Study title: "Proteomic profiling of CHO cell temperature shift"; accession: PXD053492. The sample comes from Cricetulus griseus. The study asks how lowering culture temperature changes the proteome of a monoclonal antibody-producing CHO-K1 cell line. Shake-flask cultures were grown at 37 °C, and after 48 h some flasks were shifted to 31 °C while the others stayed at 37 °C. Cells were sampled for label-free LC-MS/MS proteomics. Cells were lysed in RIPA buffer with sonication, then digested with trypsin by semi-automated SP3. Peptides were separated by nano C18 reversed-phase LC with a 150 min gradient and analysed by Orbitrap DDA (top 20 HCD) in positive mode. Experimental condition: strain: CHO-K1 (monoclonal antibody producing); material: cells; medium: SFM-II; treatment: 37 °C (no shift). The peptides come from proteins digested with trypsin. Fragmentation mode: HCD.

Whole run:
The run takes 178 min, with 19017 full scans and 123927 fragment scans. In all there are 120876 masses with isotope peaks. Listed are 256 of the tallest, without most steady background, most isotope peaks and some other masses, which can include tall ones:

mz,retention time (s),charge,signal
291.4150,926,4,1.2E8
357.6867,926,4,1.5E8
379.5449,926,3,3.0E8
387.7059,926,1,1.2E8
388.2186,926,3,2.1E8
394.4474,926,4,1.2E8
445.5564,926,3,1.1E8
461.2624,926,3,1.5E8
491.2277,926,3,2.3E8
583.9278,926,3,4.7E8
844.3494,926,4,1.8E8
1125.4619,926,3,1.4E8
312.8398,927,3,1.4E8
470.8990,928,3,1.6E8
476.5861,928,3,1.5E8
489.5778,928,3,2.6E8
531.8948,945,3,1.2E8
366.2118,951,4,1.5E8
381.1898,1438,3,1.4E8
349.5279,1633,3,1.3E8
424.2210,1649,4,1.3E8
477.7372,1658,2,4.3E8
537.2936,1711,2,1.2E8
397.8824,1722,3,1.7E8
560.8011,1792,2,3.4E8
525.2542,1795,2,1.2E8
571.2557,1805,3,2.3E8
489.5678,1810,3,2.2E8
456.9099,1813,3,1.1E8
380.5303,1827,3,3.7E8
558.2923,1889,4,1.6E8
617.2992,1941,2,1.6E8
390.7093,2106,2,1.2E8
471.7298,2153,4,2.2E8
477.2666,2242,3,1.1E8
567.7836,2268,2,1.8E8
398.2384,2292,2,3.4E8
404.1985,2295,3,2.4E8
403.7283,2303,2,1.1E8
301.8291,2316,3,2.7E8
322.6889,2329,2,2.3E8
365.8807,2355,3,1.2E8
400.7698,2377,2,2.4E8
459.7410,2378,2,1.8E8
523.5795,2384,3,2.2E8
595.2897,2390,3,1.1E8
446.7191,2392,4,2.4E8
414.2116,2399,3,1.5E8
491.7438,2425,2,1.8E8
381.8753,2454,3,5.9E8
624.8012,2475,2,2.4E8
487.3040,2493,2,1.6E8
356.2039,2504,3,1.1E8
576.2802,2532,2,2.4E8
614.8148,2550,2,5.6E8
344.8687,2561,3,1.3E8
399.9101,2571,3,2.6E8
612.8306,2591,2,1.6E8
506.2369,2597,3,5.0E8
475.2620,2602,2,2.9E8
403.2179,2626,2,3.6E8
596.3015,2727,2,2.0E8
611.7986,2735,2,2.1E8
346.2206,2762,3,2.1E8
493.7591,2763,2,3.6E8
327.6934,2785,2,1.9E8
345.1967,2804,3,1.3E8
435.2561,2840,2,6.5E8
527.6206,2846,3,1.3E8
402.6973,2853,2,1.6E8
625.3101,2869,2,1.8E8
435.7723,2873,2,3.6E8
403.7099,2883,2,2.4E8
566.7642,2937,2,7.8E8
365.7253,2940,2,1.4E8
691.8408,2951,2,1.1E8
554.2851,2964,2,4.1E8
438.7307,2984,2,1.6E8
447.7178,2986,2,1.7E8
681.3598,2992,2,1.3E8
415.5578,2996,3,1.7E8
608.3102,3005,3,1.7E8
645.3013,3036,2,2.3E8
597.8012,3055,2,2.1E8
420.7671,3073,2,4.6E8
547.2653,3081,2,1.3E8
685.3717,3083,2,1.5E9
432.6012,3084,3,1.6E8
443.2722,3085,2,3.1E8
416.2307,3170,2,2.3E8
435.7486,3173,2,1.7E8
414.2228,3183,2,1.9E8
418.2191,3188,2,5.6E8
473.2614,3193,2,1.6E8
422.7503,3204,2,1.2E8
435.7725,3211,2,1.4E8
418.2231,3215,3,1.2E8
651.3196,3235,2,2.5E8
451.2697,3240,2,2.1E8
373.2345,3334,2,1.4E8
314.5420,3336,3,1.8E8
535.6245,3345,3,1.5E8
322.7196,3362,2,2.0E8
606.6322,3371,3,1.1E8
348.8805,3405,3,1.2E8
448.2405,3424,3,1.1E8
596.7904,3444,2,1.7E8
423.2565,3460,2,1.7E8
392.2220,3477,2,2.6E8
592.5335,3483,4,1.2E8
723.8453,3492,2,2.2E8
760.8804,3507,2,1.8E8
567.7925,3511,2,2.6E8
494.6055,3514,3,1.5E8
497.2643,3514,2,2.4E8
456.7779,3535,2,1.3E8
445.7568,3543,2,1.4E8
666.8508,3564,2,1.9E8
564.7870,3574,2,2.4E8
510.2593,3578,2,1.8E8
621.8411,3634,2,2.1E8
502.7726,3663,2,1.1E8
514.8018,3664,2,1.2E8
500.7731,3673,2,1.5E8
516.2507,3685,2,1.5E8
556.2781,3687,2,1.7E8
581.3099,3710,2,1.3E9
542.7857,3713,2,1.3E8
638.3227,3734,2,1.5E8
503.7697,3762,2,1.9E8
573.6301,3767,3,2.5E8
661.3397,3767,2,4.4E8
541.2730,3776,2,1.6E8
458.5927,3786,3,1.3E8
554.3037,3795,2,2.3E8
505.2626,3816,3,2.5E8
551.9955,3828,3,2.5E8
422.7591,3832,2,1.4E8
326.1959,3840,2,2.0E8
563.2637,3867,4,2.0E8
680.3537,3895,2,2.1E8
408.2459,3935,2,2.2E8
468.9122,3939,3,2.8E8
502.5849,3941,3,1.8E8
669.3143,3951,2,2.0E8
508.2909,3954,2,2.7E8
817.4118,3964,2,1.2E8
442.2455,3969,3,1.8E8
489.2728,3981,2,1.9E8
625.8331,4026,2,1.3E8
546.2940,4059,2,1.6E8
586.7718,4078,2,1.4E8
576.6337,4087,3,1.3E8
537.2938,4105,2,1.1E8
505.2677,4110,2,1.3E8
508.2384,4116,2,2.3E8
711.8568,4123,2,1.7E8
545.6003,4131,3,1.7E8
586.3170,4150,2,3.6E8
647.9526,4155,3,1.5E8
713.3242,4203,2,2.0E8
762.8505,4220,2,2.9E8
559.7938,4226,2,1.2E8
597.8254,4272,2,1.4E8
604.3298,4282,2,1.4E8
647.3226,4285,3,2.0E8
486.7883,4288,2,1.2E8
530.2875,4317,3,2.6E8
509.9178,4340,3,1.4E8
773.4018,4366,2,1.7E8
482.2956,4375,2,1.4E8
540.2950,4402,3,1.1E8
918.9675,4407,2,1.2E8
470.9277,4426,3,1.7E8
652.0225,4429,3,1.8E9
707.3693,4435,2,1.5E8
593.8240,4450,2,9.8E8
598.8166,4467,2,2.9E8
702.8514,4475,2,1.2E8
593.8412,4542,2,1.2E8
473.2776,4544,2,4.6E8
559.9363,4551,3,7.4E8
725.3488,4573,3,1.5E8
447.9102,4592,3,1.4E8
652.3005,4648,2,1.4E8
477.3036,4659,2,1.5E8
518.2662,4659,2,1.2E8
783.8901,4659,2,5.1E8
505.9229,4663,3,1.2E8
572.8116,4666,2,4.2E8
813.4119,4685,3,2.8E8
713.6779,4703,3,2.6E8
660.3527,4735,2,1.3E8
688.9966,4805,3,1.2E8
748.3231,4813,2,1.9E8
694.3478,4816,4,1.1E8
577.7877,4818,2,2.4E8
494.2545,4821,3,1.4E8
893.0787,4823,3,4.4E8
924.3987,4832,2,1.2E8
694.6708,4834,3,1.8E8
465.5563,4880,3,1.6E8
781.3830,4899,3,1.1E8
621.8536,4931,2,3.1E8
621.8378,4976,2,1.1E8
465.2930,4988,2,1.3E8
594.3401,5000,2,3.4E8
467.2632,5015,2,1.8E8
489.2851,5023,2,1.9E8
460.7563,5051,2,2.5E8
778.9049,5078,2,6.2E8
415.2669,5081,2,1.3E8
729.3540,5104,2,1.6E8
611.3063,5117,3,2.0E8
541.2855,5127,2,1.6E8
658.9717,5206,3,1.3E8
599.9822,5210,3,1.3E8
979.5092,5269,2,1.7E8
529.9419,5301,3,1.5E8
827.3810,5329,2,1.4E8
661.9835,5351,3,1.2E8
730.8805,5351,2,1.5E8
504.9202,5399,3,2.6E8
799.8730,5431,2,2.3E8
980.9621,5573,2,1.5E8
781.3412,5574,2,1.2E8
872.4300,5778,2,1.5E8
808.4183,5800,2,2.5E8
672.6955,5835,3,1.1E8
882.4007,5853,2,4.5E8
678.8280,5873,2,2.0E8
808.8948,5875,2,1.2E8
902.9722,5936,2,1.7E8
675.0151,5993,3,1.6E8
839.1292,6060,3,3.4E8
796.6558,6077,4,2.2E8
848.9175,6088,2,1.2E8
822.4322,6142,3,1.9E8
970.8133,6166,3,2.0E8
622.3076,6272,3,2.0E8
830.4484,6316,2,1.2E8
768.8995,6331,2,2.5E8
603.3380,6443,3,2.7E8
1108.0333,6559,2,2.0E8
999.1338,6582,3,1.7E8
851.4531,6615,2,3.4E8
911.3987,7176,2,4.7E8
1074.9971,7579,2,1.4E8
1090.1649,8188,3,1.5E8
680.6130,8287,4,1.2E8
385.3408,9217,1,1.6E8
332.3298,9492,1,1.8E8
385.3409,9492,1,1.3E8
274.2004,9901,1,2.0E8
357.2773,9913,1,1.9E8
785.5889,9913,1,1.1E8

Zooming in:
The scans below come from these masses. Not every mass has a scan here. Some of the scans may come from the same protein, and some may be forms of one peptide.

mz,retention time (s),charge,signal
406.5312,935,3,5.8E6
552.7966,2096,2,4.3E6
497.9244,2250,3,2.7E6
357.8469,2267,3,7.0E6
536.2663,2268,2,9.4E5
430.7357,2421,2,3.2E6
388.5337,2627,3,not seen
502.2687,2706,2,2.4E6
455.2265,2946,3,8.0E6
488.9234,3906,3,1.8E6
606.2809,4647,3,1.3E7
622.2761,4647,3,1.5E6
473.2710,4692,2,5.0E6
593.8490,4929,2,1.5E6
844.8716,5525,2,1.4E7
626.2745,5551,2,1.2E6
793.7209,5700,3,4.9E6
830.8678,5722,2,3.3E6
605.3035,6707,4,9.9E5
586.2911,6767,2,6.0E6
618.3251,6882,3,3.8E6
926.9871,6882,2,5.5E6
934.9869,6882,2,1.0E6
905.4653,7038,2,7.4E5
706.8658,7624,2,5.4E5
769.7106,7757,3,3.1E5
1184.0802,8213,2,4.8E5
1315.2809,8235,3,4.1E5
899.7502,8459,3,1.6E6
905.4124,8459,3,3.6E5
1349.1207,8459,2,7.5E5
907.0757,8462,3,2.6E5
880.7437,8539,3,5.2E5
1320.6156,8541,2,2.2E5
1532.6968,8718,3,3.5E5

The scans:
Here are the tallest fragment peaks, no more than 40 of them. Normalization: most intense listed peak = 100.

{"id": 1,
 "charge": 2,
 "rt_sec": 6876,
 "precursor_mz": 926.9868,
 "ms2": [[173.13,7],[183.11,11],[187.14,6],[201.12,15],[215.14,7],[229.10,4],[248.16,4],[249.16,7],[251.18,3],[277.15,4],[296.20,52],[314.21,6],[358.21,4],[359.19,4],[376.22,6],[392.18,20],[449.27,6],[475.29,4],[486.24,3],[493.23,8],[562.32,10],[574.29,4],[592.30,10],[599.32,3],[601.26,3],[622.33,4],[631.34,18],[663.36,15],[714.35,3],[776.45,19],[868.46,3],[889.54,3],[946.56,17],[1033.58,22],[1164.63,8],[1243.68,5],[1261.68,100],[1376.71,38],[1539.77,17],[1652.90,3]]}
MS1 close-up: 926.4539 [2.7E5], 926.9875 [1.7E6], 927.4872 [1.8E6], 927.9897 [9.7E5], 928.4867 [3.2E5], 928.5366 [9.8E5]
Ions assigned: a2 (173.13); b2-H2O (183.11); internal TL-CO (187.14); b2 (201.12); internal TL (215.14); internal PM (229.10); y2 (248.16); internal LY-CO (249.16); internal LY (277.15); b3-H2O (296.20); b3 (314.21); y3-H2O (358.21); y3-NH3 (359.19); y3 (376.22); internal LYD (392.18); y4 (475.29); internal PMSGI (486.24); internal TLYD (493.23); y5 (562.32); b5-H2O (574.29); b5 (592.30); internal PMSGIL (599.32); y12-H2O^2+ (622.33); y12^2+ (631.34); y6 (663.36); y7 (776.45); y8 (889.54); y9 (946.56); y10 (1033.58); y11 (1164.63); y12-H2O (1243.68); y12 (1261.68); y13 (1376.71); y14 (1539.77)
First choice: VTLYDPMSGILTSVQTK - 0.99

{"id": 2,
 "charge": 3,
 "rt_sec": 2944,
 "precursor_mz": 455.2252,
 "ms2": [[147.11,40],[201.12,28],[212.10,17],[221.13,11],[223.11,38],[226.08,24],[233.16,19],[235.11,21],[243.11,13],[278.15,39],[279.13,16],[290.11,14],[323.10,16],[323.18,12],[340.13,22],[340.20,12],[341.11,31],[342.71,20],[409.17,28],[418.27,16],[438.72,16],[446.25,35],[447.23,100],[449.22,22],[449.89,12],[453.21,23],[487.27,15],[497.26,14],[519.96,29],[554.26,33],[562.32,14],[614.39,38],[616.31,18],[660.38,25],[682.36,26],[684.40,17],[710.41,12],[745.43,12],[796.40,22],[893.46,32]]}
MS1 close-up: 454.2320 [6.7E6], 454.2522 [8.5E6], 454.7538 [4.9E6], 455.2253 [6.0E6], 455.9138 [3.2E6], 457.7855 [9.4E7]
Ions assigned: y1 (147.11); internal PN (212.10); b2-NH3 (226.08); b2 (243.11); y2 (278.15); b3-H2O (340.13); internal PNK (340.20); b3-NH3 (341.11); y7-NH3^2+ (438.72); y7^2+ (447.23); p-H2O^3+ (449.22); b4-H2O (453.21); y4 (554.26); internal PNKFE (616.31); y5 (682.36); y6 (796.40); y7 (893.46)
First choice: QNDIPNKFEMK - 0.99

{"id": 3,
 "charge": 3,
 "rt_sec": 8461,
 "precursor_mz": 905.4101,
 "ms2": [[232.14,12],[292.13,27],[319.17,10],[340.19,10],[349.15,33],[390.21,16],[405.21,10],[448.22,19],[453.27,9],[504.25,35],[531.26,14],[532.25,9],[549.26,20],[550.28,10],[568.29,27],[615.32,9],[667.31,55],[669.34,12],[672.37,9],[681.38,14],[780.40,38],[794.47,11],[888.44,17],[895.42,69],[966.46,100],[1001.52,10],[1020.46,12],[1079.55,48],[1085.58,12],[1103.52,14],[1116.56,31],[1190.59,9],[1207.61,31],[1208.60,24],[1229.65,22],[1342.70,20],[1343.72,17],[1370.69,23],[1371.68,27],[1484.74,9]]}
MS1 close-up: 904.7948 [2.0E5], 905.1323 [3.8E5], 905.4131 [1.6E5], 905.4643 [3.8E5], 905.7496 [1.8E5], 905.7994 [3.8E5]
Ions assigned: y3 (448.22); y9 (1020.46); b9 (1103.52); y11 (1190.59)
First choice: IFDENELELLM[+15.9949]C[+57.0215]GLGDVDVSDWK at M+1 - 0.20 / IFDEN[+0.9840]ELELLM[+15.9949]C[+57.0215]GLGDVDVSDWK - 0.05 / other - 0.75

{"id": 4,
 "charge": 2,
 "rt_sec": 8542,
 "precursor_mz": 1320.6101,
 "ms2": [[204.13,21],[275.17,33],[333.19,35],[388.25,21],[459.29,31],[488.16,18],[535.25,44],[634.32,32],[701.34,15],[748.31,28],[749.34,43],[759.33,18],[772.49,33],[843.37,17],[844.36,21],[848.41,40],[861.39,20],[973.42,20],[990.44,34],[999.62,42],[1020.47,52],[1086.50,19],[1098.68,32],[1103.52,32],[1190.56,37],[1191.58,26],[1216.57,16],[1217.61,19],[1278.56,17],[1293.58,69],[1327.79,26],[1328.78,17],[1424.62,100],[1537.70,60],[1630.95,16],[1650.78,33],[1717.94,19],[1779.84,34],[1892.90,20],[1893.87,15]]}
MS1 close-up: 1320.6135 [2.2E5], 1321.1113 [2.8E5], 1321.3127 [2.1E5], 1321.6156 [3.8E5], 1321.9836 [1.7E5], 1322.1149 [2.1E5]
Ions assigned: y2 (333.19); internal DENE (488.16); y4 (535.25); y5 (634.32); b6 (748.31); y6 (749.34); b7-NH3 (844.36); y7 (848.41); b7 (861.39); b8-NH3 (973.42); b8 (990.44); y9 (1020.47); b9-NH3 (1086.50); b9 (1103.52); y11 (1190.56); y12 (1293.58); y13 (1424.62); y14 (1537.70); y15 (1650.78); y16 (1779.84); y17 (1892.90)
First choice: IFDENELELLMCGLGDVDVSDWK - 0.99

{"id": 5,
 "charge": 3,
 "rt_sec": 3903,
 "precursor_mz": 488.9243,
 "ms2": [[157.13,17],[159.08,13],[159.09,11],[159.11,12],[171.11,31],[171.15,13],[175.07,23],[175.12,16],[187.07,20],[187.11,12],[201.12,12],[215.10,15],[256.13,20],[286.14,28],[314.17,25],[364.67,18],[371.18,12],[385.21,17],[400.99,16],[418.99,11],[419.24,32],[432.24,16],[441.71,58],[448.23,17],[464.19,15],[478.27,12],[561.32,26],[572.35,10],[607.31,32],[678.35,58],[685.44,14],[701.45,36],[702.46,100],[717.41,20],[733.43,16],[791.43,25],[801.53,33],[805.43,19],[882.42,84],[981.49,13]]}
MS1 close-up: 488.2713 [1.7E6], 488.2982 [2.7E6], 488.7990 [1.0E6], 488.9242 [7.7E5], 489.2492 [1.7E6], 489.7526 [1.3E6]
Ions assigned: b2 (171.11); y1 (175.12); b3 (286.14); internal DVV (314.17); y6^2+ (364.67); b4 (385.21); y3 (419.24); y8^2+ (441.71); y8 (882.42); y9 (981.49)
First choice: VADVVVPGHGDPFR - 0.99

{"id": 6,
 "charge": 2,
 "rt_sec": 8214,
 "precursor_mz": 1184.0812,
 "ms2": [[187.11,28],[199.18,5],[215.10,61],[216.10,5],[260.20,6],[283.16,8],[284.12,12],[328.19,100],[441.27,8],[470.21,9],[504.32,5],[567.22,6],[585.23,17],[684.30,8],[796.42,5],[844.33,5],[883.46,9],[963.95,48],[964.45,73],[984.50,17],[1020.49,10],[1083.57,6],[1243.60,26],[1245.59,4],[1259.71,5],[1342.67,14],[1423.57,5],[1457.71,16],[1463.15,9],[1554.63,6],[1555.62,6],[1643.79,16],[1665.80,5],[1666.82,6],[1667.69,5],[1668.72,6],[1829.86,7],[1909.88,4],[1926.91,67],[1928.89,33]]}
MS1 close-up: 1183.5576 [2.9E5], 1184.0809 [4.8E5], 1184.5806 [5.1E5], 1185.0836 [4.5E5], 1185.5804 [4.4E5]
Ions assigned: a2 (187.11); b2 (215.10); y2 (260.20); internal PGE (284.12); b3 (328.19); b4 (441.27); internal PGEW (470.21); y4 (504.32); internal PGEWD (585.23); y6 (796.42); y7 (883.46); y16^2+ (963.95); y16^2+ iso1 (964.45); y8 (984.50); y17^2+ (1020.49); y9 (1083.57); y10 (1243.60); y11 (1342.67); y12 (1457.71); y13 (1643.79); y16-NH3 (1909.88); y16 (1926.91)
First choice: DVLLPGEWDVC[+57.0215]VTSYEMLIK - 0.99

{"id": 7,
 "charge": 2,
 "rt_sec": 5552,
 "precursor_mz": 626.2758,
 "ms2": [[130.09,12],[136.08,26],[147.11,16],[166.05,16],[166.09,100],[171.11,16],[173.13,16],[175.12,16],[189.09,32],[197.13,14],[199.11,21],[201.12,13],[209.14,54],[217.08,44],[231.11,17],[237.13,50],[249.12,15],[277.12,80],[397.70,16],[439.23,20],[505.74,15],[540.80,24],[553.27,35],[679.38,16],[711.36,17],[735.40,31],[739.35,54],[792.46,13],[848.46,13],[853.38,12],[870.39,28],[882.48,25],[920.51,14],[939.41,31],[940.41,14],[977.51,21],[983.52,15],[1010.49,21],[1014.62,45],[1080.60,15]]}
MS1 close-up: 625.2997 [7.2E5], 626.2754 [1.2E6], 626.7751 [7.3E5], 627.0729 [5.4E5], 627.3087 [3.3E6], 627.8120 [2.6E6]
Ions assigned: y1 (166.09); b2 (189.09); y2-H2O (277.12); b4 (439.23); b5 (553.27); a6 (711.36); b6 (739.35); b7 (870.39); b8-H2O (939.41)
First choice: STLHNWMSEF - 0.99

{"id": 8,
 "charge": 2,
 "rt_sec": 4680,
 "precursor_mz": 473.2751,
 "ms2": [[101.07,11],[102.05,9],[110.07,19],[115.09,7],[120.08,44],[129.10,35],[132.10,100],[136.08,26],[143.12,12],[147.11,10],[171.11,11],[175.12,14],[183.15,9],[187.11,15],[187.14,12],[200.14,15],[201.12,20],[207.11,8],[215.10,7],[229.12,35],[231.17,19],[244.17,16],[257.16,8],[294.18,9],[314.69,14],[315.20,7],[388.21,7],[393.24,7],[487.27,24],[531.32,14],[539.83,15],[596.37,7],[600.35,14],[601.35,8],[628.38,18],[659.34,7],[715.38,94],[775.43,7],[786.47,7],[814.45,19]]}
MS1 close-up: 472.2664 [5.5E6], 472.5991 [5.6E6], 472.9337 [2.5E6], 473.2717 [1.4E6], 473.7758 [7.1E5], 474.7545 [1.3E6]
Ions assigned: Q immonium (101.07); y1 (132.10); y2 (231.17); b2 (257.16); b3 (388.21); b4 (487.27); b5 (600.35); b6 (715.38); b7 (814.45)
First choice: KQMVIDVL - 0.99

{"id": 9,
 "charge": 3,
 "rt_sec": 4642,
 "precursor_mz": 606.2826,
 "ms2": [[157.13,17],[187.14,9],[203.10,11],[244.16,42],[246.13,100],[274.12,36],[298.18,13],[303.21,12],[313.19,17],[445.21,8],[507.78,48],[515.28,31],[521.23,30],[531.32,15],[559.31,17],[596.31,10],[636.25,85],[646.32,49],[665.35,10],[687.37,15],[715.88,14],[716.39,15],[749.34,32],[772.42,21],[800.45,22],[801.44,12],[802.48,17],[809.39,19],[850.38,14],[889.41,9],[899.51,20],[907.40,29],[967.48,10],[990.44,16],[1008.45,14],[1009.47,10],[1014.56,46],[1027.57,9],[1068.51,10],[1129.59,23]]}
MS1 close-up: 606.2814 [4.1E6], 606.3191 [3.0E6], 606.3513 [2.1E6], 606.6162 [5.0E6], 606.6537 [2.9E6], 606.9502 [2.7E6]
Ions assigned: y7-H2O^2+ (445.21); b5 (515.28); y3 (521.23); y4 (636.25); b6 (646.32); y5 (749.34); b7 (809.39); y6 (850.38); y7-H2O (889.41); y7 (907.40); y8-H2O (990.44); y8 (1008.45); b10 (1068.51)
First choice: KGTDIMYTGTIDC[+57.0215]WR - 0.99
Likely co-fragmented peptide: ALQVLQSIDPK [z=2] - y2 (244.16); b3 (313.19); y5 (559.31); y6 (687.37); y7 (800.45); y8 (899.51)

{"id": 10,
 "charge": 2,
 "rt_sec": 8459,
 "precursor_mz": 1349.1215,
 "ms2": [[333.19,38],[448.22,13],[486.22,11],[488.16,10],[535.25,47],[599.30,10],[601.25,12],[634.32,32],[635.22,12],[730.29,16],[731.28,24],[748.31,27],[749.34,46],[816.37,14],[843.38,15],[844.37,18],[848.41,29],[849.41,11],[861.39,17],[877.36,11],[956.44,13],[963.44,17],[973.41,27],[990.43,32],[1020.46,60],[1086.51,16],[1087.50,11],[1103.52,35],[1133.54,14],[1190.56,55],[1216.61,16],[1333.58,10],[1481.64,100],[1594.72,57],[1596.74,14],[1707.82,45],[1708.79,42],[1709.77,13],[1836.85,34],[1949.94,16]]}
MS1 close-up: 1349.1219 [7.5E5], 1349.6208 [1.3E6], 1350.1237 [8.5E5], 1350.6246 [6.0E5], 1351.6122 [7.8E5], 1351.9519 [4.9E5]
Against scan 4, this peptide measures about 57.02 Da heavier. Shared peaks include that scan's b9, y2, y4, y5, y6, y7, y9 and y11. Shifted by that mass: scan 4's y13 to 1481.64, y14 to 1594.72, y16 to 1836.85, y17 to 1949.94.
Ions assigned: y2 (333.19); y3 (448.22); internal ENEL (486.22); internal DENE (488.16); y4 (535.25); y5 (634.32); b6-NH3 (731.28); b6 (748.31); y6 (749.34); b7-NH3 (844.37); y7 (848.41); b7 (861.39); y8 (963.44); b8-NH3 (973.41); b8 (990.43); y9 (1020.46); b9 (1103.52); y10 (1133.54); y11 (1190.56); b10 (1216.61); y12-NH3 (1333.58); y13 (1481.64); y14 (1594.72); y16 (1836.85); y17 (1949.94)
First choice: IFDENELELLMC[+57.0215]GLGDVDVSDWK - 0.99

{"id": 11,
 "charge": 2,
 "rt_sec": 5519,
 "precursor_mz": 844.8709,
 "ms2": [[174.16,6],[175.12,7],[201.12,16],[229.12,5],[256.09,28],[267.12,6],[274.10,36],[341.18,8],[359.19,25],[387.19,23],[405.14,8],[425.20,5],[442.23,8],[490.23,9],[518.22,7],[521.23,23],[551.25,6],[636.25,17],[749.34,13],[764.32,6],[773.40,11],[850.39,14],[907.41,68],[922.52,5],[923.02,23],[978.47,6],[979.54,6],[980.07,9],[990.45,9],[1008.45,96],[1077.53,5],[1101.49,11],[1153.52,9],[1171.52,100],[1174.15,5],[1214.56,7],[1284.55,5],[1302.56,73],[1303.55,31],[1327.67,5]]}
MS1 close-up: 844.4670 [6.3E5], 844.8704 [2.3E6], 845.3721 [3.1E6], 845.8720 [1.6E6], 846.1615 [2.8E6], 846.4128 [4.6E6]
Compared with scan 9, the neutral mass is about 128.10 Da lighter. Shared peaks include that scan's y3, y4, y5, y6, y7 and y8. Moved by the same mass: scan 9's b5 to 387.19 (b4 here), b6 to 518.22 (b5 here).
Ions assigned: y1 (175.12); internal DI-CO (201.12); internal DI (229.12); b3-H2O (256.09); b3 (274.10); a4 (359.19); b4 (387.19); a5 (490.23); b5 (518.22); y3 (521.23); y4 (636.25); y5 (749.34); b7-H2O (764.32); y6 (850.39); y7 (907.41); y8-H2O (990.45); y8 (1008.45); y9 (1171.52); y10-H2O (1284.55); y10 (1302.56)
First choice: GTDIMYTGTIDC[+57.0215]WR - 0.99

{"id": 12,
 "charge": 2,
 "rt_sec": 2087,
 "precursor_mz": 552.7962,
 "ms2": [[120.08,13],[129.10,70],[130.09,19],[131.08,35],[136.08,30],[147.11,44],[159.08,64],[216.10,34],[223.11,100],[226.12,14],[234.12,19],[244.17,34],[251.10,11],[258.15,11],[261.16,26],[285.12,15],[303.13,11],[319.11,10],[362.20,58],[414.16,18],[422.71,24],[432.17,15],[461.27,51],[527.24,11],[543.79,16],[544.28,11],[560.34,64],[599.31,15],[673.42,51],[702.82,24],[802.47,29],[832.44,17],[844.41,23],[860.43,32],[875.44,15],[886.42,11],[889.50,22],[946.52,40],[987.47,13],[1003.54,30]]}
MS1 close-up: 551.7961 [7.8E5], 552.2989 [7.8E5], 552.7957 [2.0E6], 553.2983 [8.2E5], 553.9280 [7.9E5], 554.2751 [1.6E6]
Ions assigned: y1-H2O (129.10); y1-NH3 (130.09); a2 (131.08); y1 (147.11); b2 (159.08); b3 (216.10); y2 (261.16); b4-H2O (285.12); b4 (303.13); y3 (362.20); b5-H2O (414.16); b5 (432.17); y4 (461.27); b6-H2O (527.24); p-H2O^2+ (543.79); p-NH3^2+ (544.28); y5 (560.34); y6 (673.42); y7 (802.47); y8 (889.50); y9 (946.52); y10 (1003.54)
First choice: TGGSEIVVTNK - 0.99

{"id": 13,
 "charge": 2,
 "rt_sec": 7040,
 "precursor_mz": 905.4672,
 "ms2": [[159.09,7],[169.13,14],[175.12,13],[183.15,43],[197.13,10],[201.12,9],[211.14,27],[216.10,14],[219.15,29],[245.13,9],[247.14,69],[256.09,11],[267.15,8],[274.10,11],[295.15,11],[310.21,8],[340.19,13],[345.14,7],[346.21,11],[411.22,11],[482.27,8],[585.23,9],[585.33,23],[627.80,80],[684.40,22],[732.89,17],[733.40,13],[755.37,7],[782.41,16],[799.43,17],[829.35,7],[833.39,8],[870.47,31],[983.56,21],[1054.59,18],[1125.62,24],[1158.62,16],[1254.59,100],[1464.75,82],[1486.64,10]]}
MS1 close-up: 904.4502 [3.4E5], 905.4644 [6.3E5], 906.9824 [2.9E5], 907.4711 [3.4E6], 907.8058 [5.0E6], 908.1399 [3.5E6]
Ions assigned: y1 (175.12); b3-H2O (256.09); b3 (274.10); internal PLE (340.19); b4 (345.14); internal EAPL (411.22); y5 (585.33); y6 (684.40); y14^2+ (732.89); b8 (755.37); y7-NH3 (782.41); y7 (799.43); y8 (870.47); y9 (983.56); y10 (1054.59); y11 (1125.62)
First choice: GSEAPLEAALADVPELAR at M+1 - 0.90

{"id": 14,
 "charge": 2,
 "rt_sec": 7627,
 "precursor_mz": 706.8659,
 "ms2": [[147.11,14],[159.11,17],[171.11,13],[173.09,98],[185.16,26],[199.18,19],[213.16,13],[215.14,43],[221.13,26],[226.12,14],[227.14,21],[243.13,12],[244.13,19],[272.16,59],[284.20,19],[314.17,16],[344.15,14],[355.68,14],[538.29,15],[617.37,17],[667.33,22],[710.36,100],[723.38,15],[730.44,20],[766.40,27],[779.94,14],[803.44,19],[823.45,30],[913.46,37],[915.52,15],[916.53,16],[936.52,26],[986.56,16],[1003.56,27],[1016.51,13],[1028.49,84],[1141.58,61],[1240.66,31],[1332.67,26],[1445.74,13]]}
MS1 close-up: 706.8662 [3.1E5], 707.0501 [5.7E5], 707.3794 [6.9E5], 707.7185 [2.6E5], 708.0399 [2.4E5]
Ions assigned: y1 (147.11); internal AV (171.11); b2 (173.09); internal VL-CO (185.16); internal VL (213.16); b3 (272.16); internal AVL (284.20); y4 (538.29); y5 (667.33); y6 (766.40); y7 (913.46); y8 (1028.49); y9 (1141.58); y10 (1240.66)
First choice: TAVLDFVEDYLK - 0.99

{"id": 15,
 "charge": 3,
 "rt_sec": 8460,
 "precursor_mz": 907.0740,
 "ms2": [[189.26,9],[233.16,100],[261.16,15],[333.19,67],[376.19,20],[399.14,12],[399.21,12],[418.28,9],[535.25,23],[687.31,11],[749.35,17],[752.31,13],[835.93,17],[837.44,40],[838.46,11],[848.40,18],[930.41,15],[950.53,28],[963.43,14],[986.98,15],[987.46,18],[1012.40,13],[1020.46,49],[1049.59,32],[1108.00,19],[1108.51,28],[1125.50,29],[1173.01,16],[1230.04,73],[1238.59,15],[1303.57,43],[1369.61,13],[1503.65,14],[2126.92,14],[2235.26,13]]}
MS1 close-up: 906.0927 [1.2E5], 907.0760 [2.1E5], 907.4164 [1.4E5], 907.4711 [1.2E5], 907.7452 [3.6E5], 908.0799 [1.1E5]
Against scan 10, this peptide measures about 21.97 Da heavier. Shared peaks include that scan's y2, y4, y6, y7, y8 and y9. Shifted by that mass: that scan's b8 to 1012.40, b9 to 1125.50, b10 to 1238.59.
Ions assigned: a2 (233.16); b2 (261.16); y2 (333.19); b3 (376.19); y4 (535.25); y6 (749.35); y7 (848.40); y8 (963.43); b8 (1012.40); y9 (1020.46); y19^2+ (1108.00); y19^2+ iso1 (1108.51); b9 (1125.50); y21^2+ (1230.04); b10 (1238.59); y22^2+ (1303.57); b11 (1369.61)
First choice: IFDENELELLMC[+57.0215]GLGDVDVSDWK with a sodium ion in place of a proton (+21.982 Da) (unlocalised) - 0.90

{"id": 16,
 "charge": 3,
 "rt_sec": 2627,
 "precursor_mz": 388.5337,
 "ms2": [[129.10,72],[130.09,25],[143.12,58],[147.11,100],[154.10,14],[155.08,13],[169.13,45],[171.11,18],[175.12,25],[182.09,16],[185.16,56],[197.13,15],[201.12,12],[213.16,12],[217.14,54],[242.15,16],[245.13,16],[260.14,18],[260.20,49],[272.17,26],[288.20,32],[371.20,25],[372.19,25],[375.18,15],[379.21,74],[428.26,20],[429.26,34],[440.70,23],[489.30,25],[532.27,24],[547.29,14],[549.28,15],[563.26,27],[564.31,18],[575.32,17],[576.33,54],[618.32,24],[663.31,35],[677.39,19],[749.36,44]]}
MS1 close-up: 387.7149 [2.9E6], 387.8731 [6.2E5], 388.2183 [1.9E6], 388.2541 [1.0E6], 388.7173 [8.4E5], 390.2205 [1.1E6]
Ions assigned: a2 (143.12); b2 (171.11); y1 (175.12); y6^2+ (375.18); y7^2+ (440.70); y5 (618.32); y6 (749.36)
First choice: AVLMMDAEKR - 0.98

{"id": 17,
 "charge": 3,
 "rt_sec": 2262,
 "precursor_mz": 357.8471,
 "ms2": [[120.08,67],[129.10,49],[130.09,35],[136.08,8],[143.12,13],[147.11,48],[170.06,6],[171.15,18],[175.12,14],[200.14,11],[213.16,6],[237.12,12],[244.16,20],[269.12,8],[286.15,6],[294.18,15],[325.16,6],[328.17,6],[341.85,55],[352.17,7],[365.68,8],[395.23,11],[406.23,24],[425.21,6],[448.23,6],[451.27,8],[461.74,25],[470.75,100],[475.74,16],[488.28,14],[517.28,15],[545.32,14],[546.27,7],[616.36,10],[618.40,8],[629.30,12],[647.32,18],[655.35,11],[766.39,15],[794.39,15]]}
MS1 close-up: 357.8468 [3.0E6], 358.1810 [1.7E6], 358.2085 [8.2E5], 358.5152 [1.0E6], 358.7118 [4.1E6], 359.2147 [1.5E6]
Ions assigned: F immonium (120.08); y1-H2O (129.10); y1-NH3 (130.09); Y immonium (136.08); y1 (147.11); internal ER (286.15); y2 (294.18); y5^2+ (328.17); p-NH3^3+ (352.17); y3 (395.23); y6^2+ (406.23); y7-H2O^2+ (461.74); y7^2+ (470.75); internal ERPY (546.27); y5 (655.35)
First choice: MERPYTFK - 0.99

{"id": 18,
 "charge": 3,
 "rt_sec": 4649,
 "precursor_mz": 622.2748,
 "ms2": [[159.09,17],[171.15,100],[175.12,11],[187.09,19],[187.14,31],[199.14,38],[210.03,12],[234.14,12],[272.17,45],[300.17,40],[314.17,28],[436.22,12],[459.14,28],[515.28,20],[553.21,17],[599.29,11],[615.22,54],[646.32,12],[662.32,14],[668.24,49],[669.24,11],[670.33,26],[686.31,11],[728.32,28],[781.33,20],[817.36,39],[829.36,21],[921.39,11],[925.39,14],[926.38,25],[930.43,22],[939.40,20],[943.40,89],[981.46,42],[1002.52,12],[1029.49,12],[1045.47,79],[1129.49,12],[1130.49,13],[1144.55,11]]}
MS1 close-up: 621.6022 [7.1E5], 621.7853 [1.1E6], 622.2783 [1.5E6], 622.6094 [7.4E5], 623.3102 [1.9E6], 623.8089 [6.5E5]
Ions assigned: W immonium (159.09); y1 (175.12); b5 (515.28); y3 (553.21); b11^2+ (599.29); b6 (662.32); y4 (668.24); b13-NH3^2+ (728.32); y5 (781.33); y7-H2O (921.39); y7 (939.40)
First choice: KGTDIM[+15.9949]YTGTIDC[+57.0215]W[+31.9898]R - 0.90

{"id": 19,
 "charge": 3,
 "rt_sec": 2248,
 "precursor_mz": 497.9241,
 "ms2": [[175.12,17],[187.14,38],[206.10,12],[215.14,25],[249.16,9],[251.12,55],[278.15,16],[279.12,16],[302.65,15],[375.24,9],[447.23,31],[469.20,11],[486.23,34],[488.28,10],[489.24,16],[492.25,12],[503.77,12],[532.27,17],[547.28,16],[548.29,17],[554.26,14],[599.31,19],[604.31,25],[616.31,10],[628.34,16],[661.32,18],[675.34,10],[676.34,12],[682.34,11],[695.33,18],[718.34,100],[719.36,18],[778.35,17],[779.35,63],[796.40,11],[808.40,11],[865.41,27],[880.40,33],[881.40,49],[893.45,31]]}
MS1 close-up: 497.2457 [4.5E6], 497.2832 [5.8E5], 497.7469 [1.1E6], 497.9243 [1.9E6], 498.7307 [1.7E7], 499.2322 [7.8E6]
Compared with scan 2, the neutral mass is about 128.10 Da heavier. Shared peaks include scan 2's y2, y4, y6, y7 and y7^2+.
Ions assigned: y2 (278.15); y7^2+ (447.23); b4-NH3 (469.20); b4 (486.23); p-NH3^3+ (492.25); y8^2+ (503.77); y4 (554.26); b5 (599.31); internal PNKFE (616.31); y6 (796.40); y7 (893.45)
First choice: KQNDIPNKFEMK - 0.99

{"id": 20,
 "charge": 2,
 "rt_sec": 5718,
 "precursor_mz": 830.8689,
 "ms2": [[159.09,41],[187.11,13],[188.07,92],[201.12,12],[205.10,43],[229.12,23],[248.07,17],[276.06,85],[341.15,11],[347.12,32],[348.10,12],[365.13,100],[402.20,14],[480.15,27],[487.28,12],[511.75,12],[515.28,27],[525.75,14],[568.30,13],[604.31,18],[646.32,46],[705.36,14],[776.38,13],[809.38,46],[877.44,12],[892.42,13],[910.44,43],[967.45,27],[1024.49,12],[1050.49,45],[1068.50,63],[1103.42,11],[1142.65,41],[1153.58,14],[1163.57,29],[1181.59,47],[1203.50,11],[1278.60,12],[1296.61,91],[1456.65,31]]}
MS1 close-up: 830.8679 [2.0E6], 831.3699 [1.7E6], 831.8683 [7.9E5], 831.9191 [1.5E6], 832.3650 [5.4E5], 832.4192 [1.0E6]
Compared with scan 9, the neutral mass is about 156.10 Da lighter. The peaks in common include that scan's b5, b6, b7 and b10. Moved by the same mass: scan 9's y3 to 365.13 (y2 here), y4 to 480.15 (y3 here).
Ions assigned: W immonium (159.09); internal DI-CO (201.12); y1 (205.10); internal DI (229.12); internal DC[+57.0215]-CO (248.07); internal DC[+57.0215] (276.06); y2-H2O (347.12); y2 (365.13); b4 (402.20); y3 (480.15); a5 (487.28); b5 (515.28); b10-H2O^2+ (525.75); b6 (646.32); b7 (809.38); b8-H2O (892.42); b8 (910.44); b9 (967.45); b10-H2O (1050.49); b10 (1068.50); b11-H2O (1163.57); b11 (1181.59); b12-H2O (1278.60); b12 (1296.61); b13 (1456.65)
First choice: KGTDIMYTGTIDC[+57.0215]W - 0.99

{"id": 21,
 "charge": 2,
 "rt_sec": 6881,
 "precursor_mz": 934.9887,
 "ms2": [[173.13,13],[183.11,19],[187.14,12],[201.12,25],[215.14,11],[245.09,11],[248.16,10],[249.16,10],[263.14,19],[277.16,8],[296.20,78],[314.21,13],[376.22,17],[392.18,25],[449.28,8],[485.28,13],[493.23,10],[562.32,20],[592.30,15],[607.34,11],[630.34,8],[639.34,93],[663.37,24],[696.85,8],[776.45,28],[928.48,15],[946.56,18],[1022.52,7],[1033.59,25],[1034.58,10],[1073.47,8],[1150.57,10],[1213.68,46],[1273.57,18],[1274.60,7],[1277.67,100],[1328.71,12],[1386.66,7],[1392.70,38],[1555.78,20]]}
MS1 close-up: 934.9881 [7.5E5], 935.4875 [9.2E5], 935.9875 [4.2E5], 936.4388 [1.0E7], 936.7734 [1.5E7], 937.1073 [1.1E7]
Relative to scan 1, this peptide measures about 16.00 Da heavier. The peaks in common include that scan's b5, y2, y3, y5, y6, y7, y9 and y10. Shifted by that mass, divided by the ion's charge: scan 1's y12 to 1277.67, y12^2+ to 639.34, y13 to 1392.70, y14 to 1555.78.
Ions assigned: a2 (173.13); b2-H2O (183.11); internal TL-CO (187.14); b2 (201.12); internal TL (215.14); internal PM[+15.9949] (245.09); y2 (248.16); internal LY-CO (249.16); internal LY (277.16); b3-H2O (296.20); b3 (314.21); y3 (376.22); internal LYD (392.18); internal TLYD (493.23); y5 (562.32); b5 (592.30); y12-CH4SO^2+ (607.34); y12-H2O^2+ (630.34); y12^2+ (639.34); y6 (663.37); y13^2+ (696.85); y7 (776.45); y9 (946.56); y10 (1033.59); y12-CH4SO (1213.68); y12 (1277.67); y13-CH4SO (1328.71); y13 (1392.70); y14 (1555.78)
First choice: VTLYDPM[+15.9949]SGILTSVQTK - 0.99

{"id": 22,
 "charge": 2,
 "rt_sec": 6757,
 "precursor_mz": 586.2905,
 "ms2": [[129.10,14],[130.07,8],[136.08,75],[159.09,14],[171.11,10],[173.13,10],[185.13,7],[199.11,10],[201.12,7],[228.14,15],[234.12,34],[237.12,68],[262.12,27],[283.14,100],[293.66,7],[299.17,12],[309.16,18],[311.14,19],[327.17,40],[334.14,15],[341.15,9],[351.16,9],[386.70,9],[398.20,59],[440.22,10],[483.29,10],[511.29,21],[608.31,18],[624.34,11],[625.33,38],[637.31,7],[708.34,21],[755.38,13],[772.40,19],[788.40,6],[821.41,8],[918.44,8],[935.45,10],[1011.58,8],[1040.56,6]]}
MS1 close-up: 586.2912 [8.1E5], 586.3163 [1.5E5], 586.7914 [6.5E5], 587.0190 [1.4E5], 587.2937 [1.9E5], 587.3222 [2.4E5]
Ions assigned: Y immonium (136.08); internal PT-CO (171.11); internal AL (185.13); internal PT (199.11); internal LN (228.14); internal NF-CO (234.12); y2 (237.12); internal NF (262.12); a2 (283.14); internal ALN (299.17); internal PTQ-H2O (309.16); b2 (311.14); internal PTQ (327.17); y3-NH3 (334.14); y3 (351.16); internal PTQA (398.20); internal PTQAL (511.29); internal PTQALN (625.33); b5 (637.31); b6 (708.34); b7 (821.41); b8-NH3 (918.44); b8 (935.45)
First choice: YFPTQALNFA - 0.99

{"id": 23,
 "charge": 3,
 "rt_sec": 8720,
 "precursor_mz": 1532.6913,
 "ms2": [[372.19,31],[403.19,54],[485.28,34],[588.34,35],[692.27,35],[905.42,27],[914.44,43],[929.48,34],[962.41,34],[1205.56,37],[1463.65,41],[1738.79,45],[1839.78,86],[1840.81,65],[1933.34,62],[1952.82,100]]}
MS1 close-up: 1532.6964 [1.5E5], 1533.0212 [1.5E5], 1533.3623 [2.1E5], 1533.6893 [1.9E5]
Ions assigned: b4 (372.19); y4 (403.19); b5 (485.28); internal PITYL (588.34); y6 (692.27); b9-H2O (914.44); b11 (1205.56); b13 (1463.65); b15 (1738.79); y17 (1952.82)
First choice: NTGVISC[+57.0215]TVC[+57.0215]LEEFQTPITYLSEPVDVYSDWIDAC[+57.0215]EAANQ at M+1 - 0.55 / other - 0.45

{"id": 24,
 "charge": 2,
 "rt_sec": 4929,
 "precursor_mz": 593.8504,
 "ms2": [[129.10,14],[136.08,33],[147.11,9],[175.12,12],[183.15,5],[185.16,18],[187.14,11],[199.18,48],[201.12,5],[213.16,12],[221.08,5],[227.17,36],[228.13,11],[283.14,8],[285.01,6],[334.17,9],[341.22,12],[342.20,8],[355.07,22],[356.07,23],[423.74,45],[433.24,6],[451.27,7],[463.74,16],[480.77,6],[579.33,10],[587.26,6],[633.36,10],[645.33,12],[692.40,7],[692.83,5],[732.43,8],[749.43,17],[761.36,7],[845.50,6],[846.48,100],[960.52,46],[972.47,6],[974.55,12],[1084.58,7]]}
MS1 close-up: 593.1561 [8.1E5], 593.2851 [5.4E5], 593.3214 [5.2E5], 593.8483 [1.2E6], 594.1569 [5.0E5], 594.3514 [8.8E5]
Ions assigned: Y immonium (136.08); y1 (175.12); a2 (199.18); b2 (227.17); internal LN (228.13); b3 (341.22); y7^2+ (423.74); y3 (451.27); y8^2+ (480.77); y4 (579.33); y5 (692.40); y6 (749.43); y7 (846.48); y8 (960.52)
First choice: LLNPGLQLYR - 0.99

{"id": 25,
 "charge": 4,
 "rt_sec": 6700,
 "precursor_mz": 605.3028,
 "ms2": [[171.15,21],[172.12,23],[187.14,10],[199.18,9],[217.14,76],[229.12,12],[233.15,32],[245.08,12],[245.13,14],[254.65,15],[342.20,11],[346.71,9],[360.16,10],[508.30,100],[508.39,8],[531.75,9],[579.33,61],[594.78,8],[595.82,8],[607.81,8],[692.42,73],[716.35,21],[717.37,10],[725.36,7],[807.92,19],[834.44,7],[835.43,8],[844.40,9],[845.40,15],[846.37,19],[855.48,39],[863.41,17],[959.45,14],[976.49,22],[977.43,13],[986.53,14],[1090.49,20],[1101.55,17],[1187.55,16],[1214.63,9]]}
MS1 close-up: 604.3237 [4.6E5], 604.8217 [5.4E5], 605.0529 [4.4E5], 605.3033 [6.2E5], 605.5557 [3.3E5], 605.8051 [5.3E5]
Ions assigned: a2 (217.14); internal LD (229.12); internal DE (245.08); b2 (245.13); y4^2+ (254.65); internal LLD (342.20); y6^2+ (346.71); b3 (360.16); y4 (508.30); y5 (579.33); y10^2+ (607.81); y6 (692.42); b12^2+ (716.35); y14^2+ (835.43); y7 (855.48); b14^2+ (863.41); b8 (977.43); y8 (986.53); b9 (1090.49); y9 (1101.55); y10 (1214.63)
First choice: MLDEMKDNLLLDMYLAPHVR at M+1 - 0.90

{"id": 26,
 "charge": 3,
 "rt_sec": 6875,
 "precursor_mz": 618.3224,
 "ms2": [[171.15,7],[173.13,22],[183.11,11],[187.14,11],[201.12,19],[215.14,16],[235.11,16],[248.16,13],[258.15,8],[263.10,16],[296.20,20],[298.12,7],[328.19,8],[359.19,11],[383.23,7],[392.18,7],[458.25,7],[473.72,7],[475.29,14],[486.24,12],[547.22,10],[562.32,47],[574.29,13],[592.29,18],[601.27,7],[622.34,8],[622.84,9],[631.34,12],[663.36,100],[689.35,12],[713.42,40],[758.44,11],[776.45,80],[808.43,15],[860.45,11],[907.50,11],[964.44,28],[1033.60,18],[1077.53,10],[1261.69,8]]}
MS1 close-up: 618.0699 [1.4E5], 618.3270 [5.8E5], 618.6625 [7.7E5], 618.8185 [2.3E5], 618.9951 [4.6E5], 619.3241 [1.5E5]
Same neutral mass as scan 1, in a different charge state and at about the same time. Recurring here: that scan's y2, y4, y5, y6, y7, y10, y12 and y12^2+.
Ions assigned: a2 (173.13); b2-H2O (183.11); internal TL-CO (187.14); b2 (201.12); internal TL (215.14); y2 (248.16); internal SGI (258.15); b3-H2O (296.20); y3-NH3 (359.19); internal LYD (392.18); y4 (475.29); y5 (562.32); b5-H2O (574.29); b5 (592.29); y12-H2O^2+ (622.34); y12-H2O^2+ iso1 (622.84); y12^2+ (631.34); y6 (663.36); b6 (689.35); y7-H2O (758.44); y7 (776.45); b9 (964.44); y10 (1033.60); b10 (1077.53); y12 (1261.69)
First choice: VTLYDPMSGILTSVQTK - 0.90

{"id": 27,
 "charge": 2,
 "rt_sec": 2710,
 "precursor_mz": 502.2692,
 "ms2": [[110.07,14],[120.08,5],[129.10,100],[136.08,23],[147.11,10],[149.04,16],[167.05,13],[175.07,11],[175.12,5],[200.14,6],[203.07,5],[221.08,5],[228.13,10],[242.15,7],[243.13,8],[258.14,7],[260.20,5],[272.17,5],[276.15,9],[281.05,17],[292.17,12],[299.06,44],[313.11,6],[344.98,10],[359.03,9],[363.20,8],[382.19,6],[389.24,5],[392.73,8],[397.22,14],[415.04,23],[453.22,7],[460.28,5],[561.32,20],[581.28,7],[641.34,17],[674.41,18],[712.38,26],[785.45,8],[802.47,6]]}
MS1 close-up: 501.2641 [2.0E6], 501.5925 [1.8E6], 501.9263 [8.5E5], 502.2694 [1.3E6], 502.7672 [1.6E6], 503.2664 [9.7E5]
Ions assigned: H immonium (110.07); F immonium (120.08); Y immonium (136.08); y2-H2O (242.15); y2-NH3 (243.13); b2 (292.17); b3 (363.20); internal PFH (382.19); y3 (397.22); internal APFH (453.22); y5 (641.34); y6 (712.38)
First choice: YKAPFHQL - 0.40 / other - 0.60

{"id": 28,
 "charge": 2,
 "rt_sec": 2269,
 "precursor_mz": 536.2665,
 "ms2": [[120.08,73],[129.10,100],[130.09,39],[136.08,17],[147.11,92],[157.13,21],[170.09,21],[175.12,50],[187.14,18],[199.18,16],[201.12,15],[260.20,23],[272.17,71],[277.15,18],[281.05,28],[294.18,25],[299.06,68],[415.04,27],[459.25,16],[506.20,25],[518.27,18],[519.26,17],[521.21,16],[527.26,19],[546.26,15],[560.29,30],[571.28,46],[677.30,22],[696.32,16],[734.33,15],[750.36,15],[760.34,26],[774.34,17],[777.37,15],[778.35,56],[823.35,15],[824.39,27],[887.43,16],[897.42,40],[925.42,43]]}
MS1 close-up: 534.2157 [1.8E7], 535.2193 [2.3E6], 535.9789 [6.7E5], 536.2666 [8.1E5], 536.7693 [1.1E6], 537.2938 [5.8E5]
Ions assigned: F immonium (120.08); y1-H2O (129.10); y1-NH3 (130.09); Y immonium (136.08); y1 (147.11); y2-NH3 (277.15); y2 (294.18); internal RPYT (518.27); p-H2O^2+ (527.26); internal ERPY (546.26); b5 (677.30); b6-H2O (760.34); b6 (778.35); a7 (897.42); b7 (925.42)
First choice: MERPYTFK - 0.90

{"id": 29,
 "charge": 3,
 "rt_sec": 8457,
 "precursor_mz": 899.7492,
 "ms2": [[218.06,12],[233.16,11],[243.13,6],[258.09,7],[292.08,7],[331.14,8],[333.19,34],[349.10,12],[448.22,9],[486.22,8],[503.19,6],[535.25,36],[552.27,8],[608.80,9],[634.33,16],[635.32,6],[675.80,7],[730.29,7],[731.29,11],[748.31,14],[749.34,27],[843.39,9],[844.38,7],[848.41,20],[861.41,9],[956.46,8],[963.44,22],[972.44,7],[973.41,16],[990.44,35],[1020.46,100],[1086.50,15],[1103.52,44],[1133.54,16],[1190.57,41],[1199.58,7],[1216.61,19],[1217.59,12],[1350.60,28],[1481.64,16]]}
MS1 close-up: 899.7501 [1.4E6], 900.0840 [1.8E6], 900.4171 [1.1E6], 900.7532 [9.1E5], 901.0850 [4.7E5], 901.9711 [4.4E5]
Same neutral mass as scan 10, in a different charge state and at about the same time. The peaks in common include scan 10's y4, y6, y7, y8, y9, y10, y11 and y13.
Ions assigned: internal C[+57.0215]G (218.06); a2 (233.16); internal EL (243.13); internal MC[+57.0215] (292.08); internal C[+57.0215]GL (331.14); y2 (333.19); internal MC[+57.0215]G (349.10); y3 (448.22); internal ENEL (486.22); y4 (535.25); y12^2+ (675.80); b6-NH3 (731.29); b6 (748.31); y6 (749.34); b7-H2O (843.39); b7-NH3 (844.38); y7 (848.41); y8 (963.44); b8-NH3 (973.41); b8 (990.44); y9 (1020.46); b9-NH3 (1086.50); b9 (1103.52); y10 (1133.54); y11 (1190.57); b10-NH3 (1199.58); b10 (1216.61); y12 (1350.60); y13 (1481.64)
First choice: IFDENELELLMC[+57.0215]GLGDVDVSDWK - 0.99

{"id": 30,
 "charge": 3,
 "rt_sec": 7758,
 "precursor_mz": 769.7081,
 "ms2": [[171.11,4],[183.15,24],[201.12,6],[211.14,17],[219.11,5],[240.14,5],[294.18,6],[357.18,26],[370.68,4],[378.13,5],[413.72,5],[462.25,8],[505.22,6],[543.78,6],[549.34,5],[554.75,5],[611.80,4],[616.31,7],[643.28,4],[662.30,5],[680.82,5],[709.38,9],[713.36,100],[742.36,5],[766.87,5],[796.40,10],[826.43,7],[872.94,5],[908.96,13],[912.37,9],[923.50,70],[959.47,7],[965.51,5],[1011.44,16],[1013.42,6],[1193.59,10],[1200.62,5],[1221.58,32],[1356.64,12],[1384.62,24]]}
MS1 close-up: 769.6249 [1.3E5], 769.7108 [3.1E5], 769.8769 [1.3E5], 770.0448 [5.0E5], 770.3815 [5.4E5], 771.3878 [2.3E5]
Ions assigned: internal LG (171.11); internal PL-CO (183.15); internal PL (211.14); y6^2+ (357.18); b3 (378.13); y7^2+ (413.72); y8^2+ (462.25); y9^2+ (543.78); y5 (616.31); y6 (713.36); y7 (826.43); y16^2+ (908.96); b8 (912.37); y8 (923.50); y17^2+ (965.51); b9 (1011.44); a11 (1193.59); b11 (1221.58); a12 (1356.64); b12 (1384.62)
First choice: DDFLGQVDVPLYPLPTENPR with a sodium ion in place of a proton (+21.982 Da); the site is not settled - 0.40 / other - 0.60

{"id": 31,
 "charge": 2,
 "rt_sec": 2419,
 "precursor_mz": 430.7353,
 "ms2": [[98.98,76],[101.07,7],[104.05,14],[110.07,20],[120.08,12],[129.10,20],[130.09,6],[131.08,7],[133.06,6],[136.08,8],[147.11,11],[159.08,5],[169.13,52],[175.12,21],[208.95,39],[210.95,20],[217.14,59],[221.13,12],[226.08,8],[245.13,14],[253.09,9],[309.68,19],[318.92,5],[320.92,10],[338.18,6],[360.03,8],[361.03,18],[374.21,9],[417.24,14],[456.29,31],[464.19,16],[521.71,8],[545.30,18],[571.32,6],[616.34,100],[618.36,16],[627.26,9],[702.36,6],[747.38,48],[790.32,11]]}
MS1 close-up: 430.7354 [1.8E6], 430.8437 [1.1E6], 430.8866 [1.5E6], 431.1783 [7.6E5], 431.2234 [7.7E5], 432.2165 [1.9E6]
Ions assigned: Q immonium (101.07); M immonium (104.05); y1 (175.12); a2 (217.14); b2 (245.13); y3 (417.24); y4 (545.30); y5 (616.34); y6 (747.38)
First choice: IMAQIER - 0.99

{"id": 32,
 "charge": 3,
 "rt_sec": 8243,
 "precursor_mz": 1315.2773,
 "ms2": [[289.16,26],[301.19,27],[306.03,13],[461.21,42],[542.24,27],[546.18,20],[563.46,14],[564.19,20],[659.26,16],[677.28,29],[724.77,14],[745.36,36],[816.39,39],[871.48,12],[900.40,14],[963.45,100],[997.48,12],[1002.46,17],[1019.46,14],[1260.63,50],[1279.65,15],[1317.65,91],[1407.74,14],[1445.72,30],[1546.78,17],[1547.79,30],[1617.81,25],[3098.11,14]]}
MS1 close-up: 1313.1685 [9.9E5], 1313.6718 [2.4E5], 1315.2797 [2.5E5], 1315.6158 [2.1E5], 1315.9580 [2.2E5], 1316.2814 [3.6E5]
Ions assigned: y2 (289.16); y4 (461.21); b5-H2O (546.18); b5 (564.19); b6-H2O (659.26); b6 (677.28); y7 (745.36); y8 (816.39); b8-H2O (900.40); y9 (963.45); b9 (1019.46); y12 (1260.63); y13 (1317.65); y14 (1445.72); y16 (1617.81)
First choice: EDSTMILQTGQEIMELDTSGFATQGPTVFAGNIGDNR - 0.90

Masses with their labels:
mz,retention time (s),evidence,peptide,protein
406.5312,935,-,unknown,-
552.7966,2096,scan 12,TGGSEIVVTNK,Nedd4
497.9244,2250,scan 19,KQNDIPNKFEMK,a variant or close relative of Nedd4
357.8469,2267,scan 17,MERPYTFK,Nedd4
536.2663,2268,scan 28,MERPYTFK,Nedd4
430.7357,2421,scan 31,IMAQIER,Smarca5
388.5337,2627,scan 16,AVLMMDAEKR,Nedd4
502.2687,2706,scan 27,YKAPFHQL (only a guess),"Smarca5, if the peptide is right"
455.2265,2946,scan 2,QNDIPNKFEMK,Nedd4
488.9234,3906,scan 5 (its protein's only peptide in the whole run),VADVVVPGHGDPFR,Mblac1 (rests on one peptide)
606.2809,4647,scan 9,KGTDIMYTGTIDC[+57.0215]WR,Slc25a5
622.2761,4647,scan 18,KGTDIM[+15.9949]YTGTIDC[+57.0215]W[+31.9898]R,Slc25a5
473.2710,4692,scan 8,KQMVIDVL,Rps24
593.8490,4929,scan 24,LLNPGLQLYR,"a variant or close relative of Arf-GAP with coiled-coil, ANK repeat and PH domain-containing protein (G3GSJ5)"
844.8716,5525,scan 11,GTDIMYTGTIDC[+57.0215]WR,Slc25a5
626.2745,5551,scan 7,STLHNWMSEF,Smarca5
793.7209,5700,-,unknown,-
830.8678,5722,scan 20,KGTDIMYTGTIDC[+57.0215]W,Slc25a5
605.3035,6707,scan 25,MLDEMKDNLLLDMYLAPHVR at M+1,Gps1
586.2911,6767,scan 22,YFPTQALNFA,Slc25a5
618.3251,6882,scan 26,VTLYDPMSGILTSVQTK,Nedd4
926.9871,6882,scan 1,VTLYDPMSGILTSVQTK,Nedd4
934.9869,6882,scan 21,VTLYDPM[+15.9949]SGILTSVQTK,Nedd4
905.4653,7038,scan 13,GSEAPLEAALADVPELAR at M+1,-
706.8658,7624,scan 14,TAVLDFVEDYLK,Stx18
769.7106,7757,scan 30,DDFLGQVDVPLYPLPTENPR + a sodium ion in place of a proton (+21.982 Da) (site open) (only a guess),"Nedd4, if the peptide is right"
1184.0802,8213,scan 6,DVLLPGEWDVC[+57.0215]VTSYEMLIK,Smarca5
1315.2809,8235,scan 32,EDSTMILQTGQEIMELDTSGFATQGPTVFAGNIGDNR,Cleavage and polyadenylation specificity factor subunit 1 (G3HWL7)
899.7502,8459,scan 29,IFDENELELLMC[+57.0215]GLGDVDVSDWK,Nedd4
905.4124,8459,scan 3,IFDENELELLM[+15.9949]C[+57.0215]GLGDVDVSDWK at M+1 (only a guess),"Nedd4, if the peptide is right"
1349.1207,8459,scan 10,IFDENELELLMC[+57.0215]GLGDVDVSDWK,Nedd4
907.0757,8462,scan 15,"IFDENELELLMC[+57.0215]GLGDVDVSDWK, carrying a sodium ion in place of a proton (+21.982 Da) at an undetermined site",Nedd4
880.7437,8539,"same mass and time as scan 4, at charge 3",IFDENELELLMCGLGDVDVSDWK,Nedd4
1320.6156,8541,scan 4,IFDENELELLMCGLGDVDVSDWK,Nedd4
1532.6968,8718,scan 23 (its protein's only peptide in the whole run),NTGVISC[+57.0215]TVC[+57.0215]LEEFQTPITYLSEPVDVYSDWIDAC[+57.0215]EAANQ at M+1 (uncertain),"Elof1, if the peptide is right (rests on one peptide)"

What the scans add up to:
- Scans 1, 2, 4, 10, 12, 15, 16, 17, 19, 21, 26, 28 and 29: 7 peptides of E3 ubiquitin-protein ligase (Nedd4, A0A9J7FSC3) or of its close relatives. Scans 3 and 30 may belong here too.
- Scans 6, 7 and 31: 3 peptides of SWI/SNF-related matrix-associated actin-dependent regulator of chromatin subfamily A member 5 isoform X2 (Smarca5, A0A9J7JHL2). These scans cover residues 247-256, 281-300 and 908-914 of its 1060 residues. Scan 27 may belong here too.
- Scans 9, 11, 18, 20 and 22: 4 peptides of ADP/ATP translocase (Slc25a5, A0A8C2LJ81). These scans cover residues 81-90 and 245-259 of its 298 residues.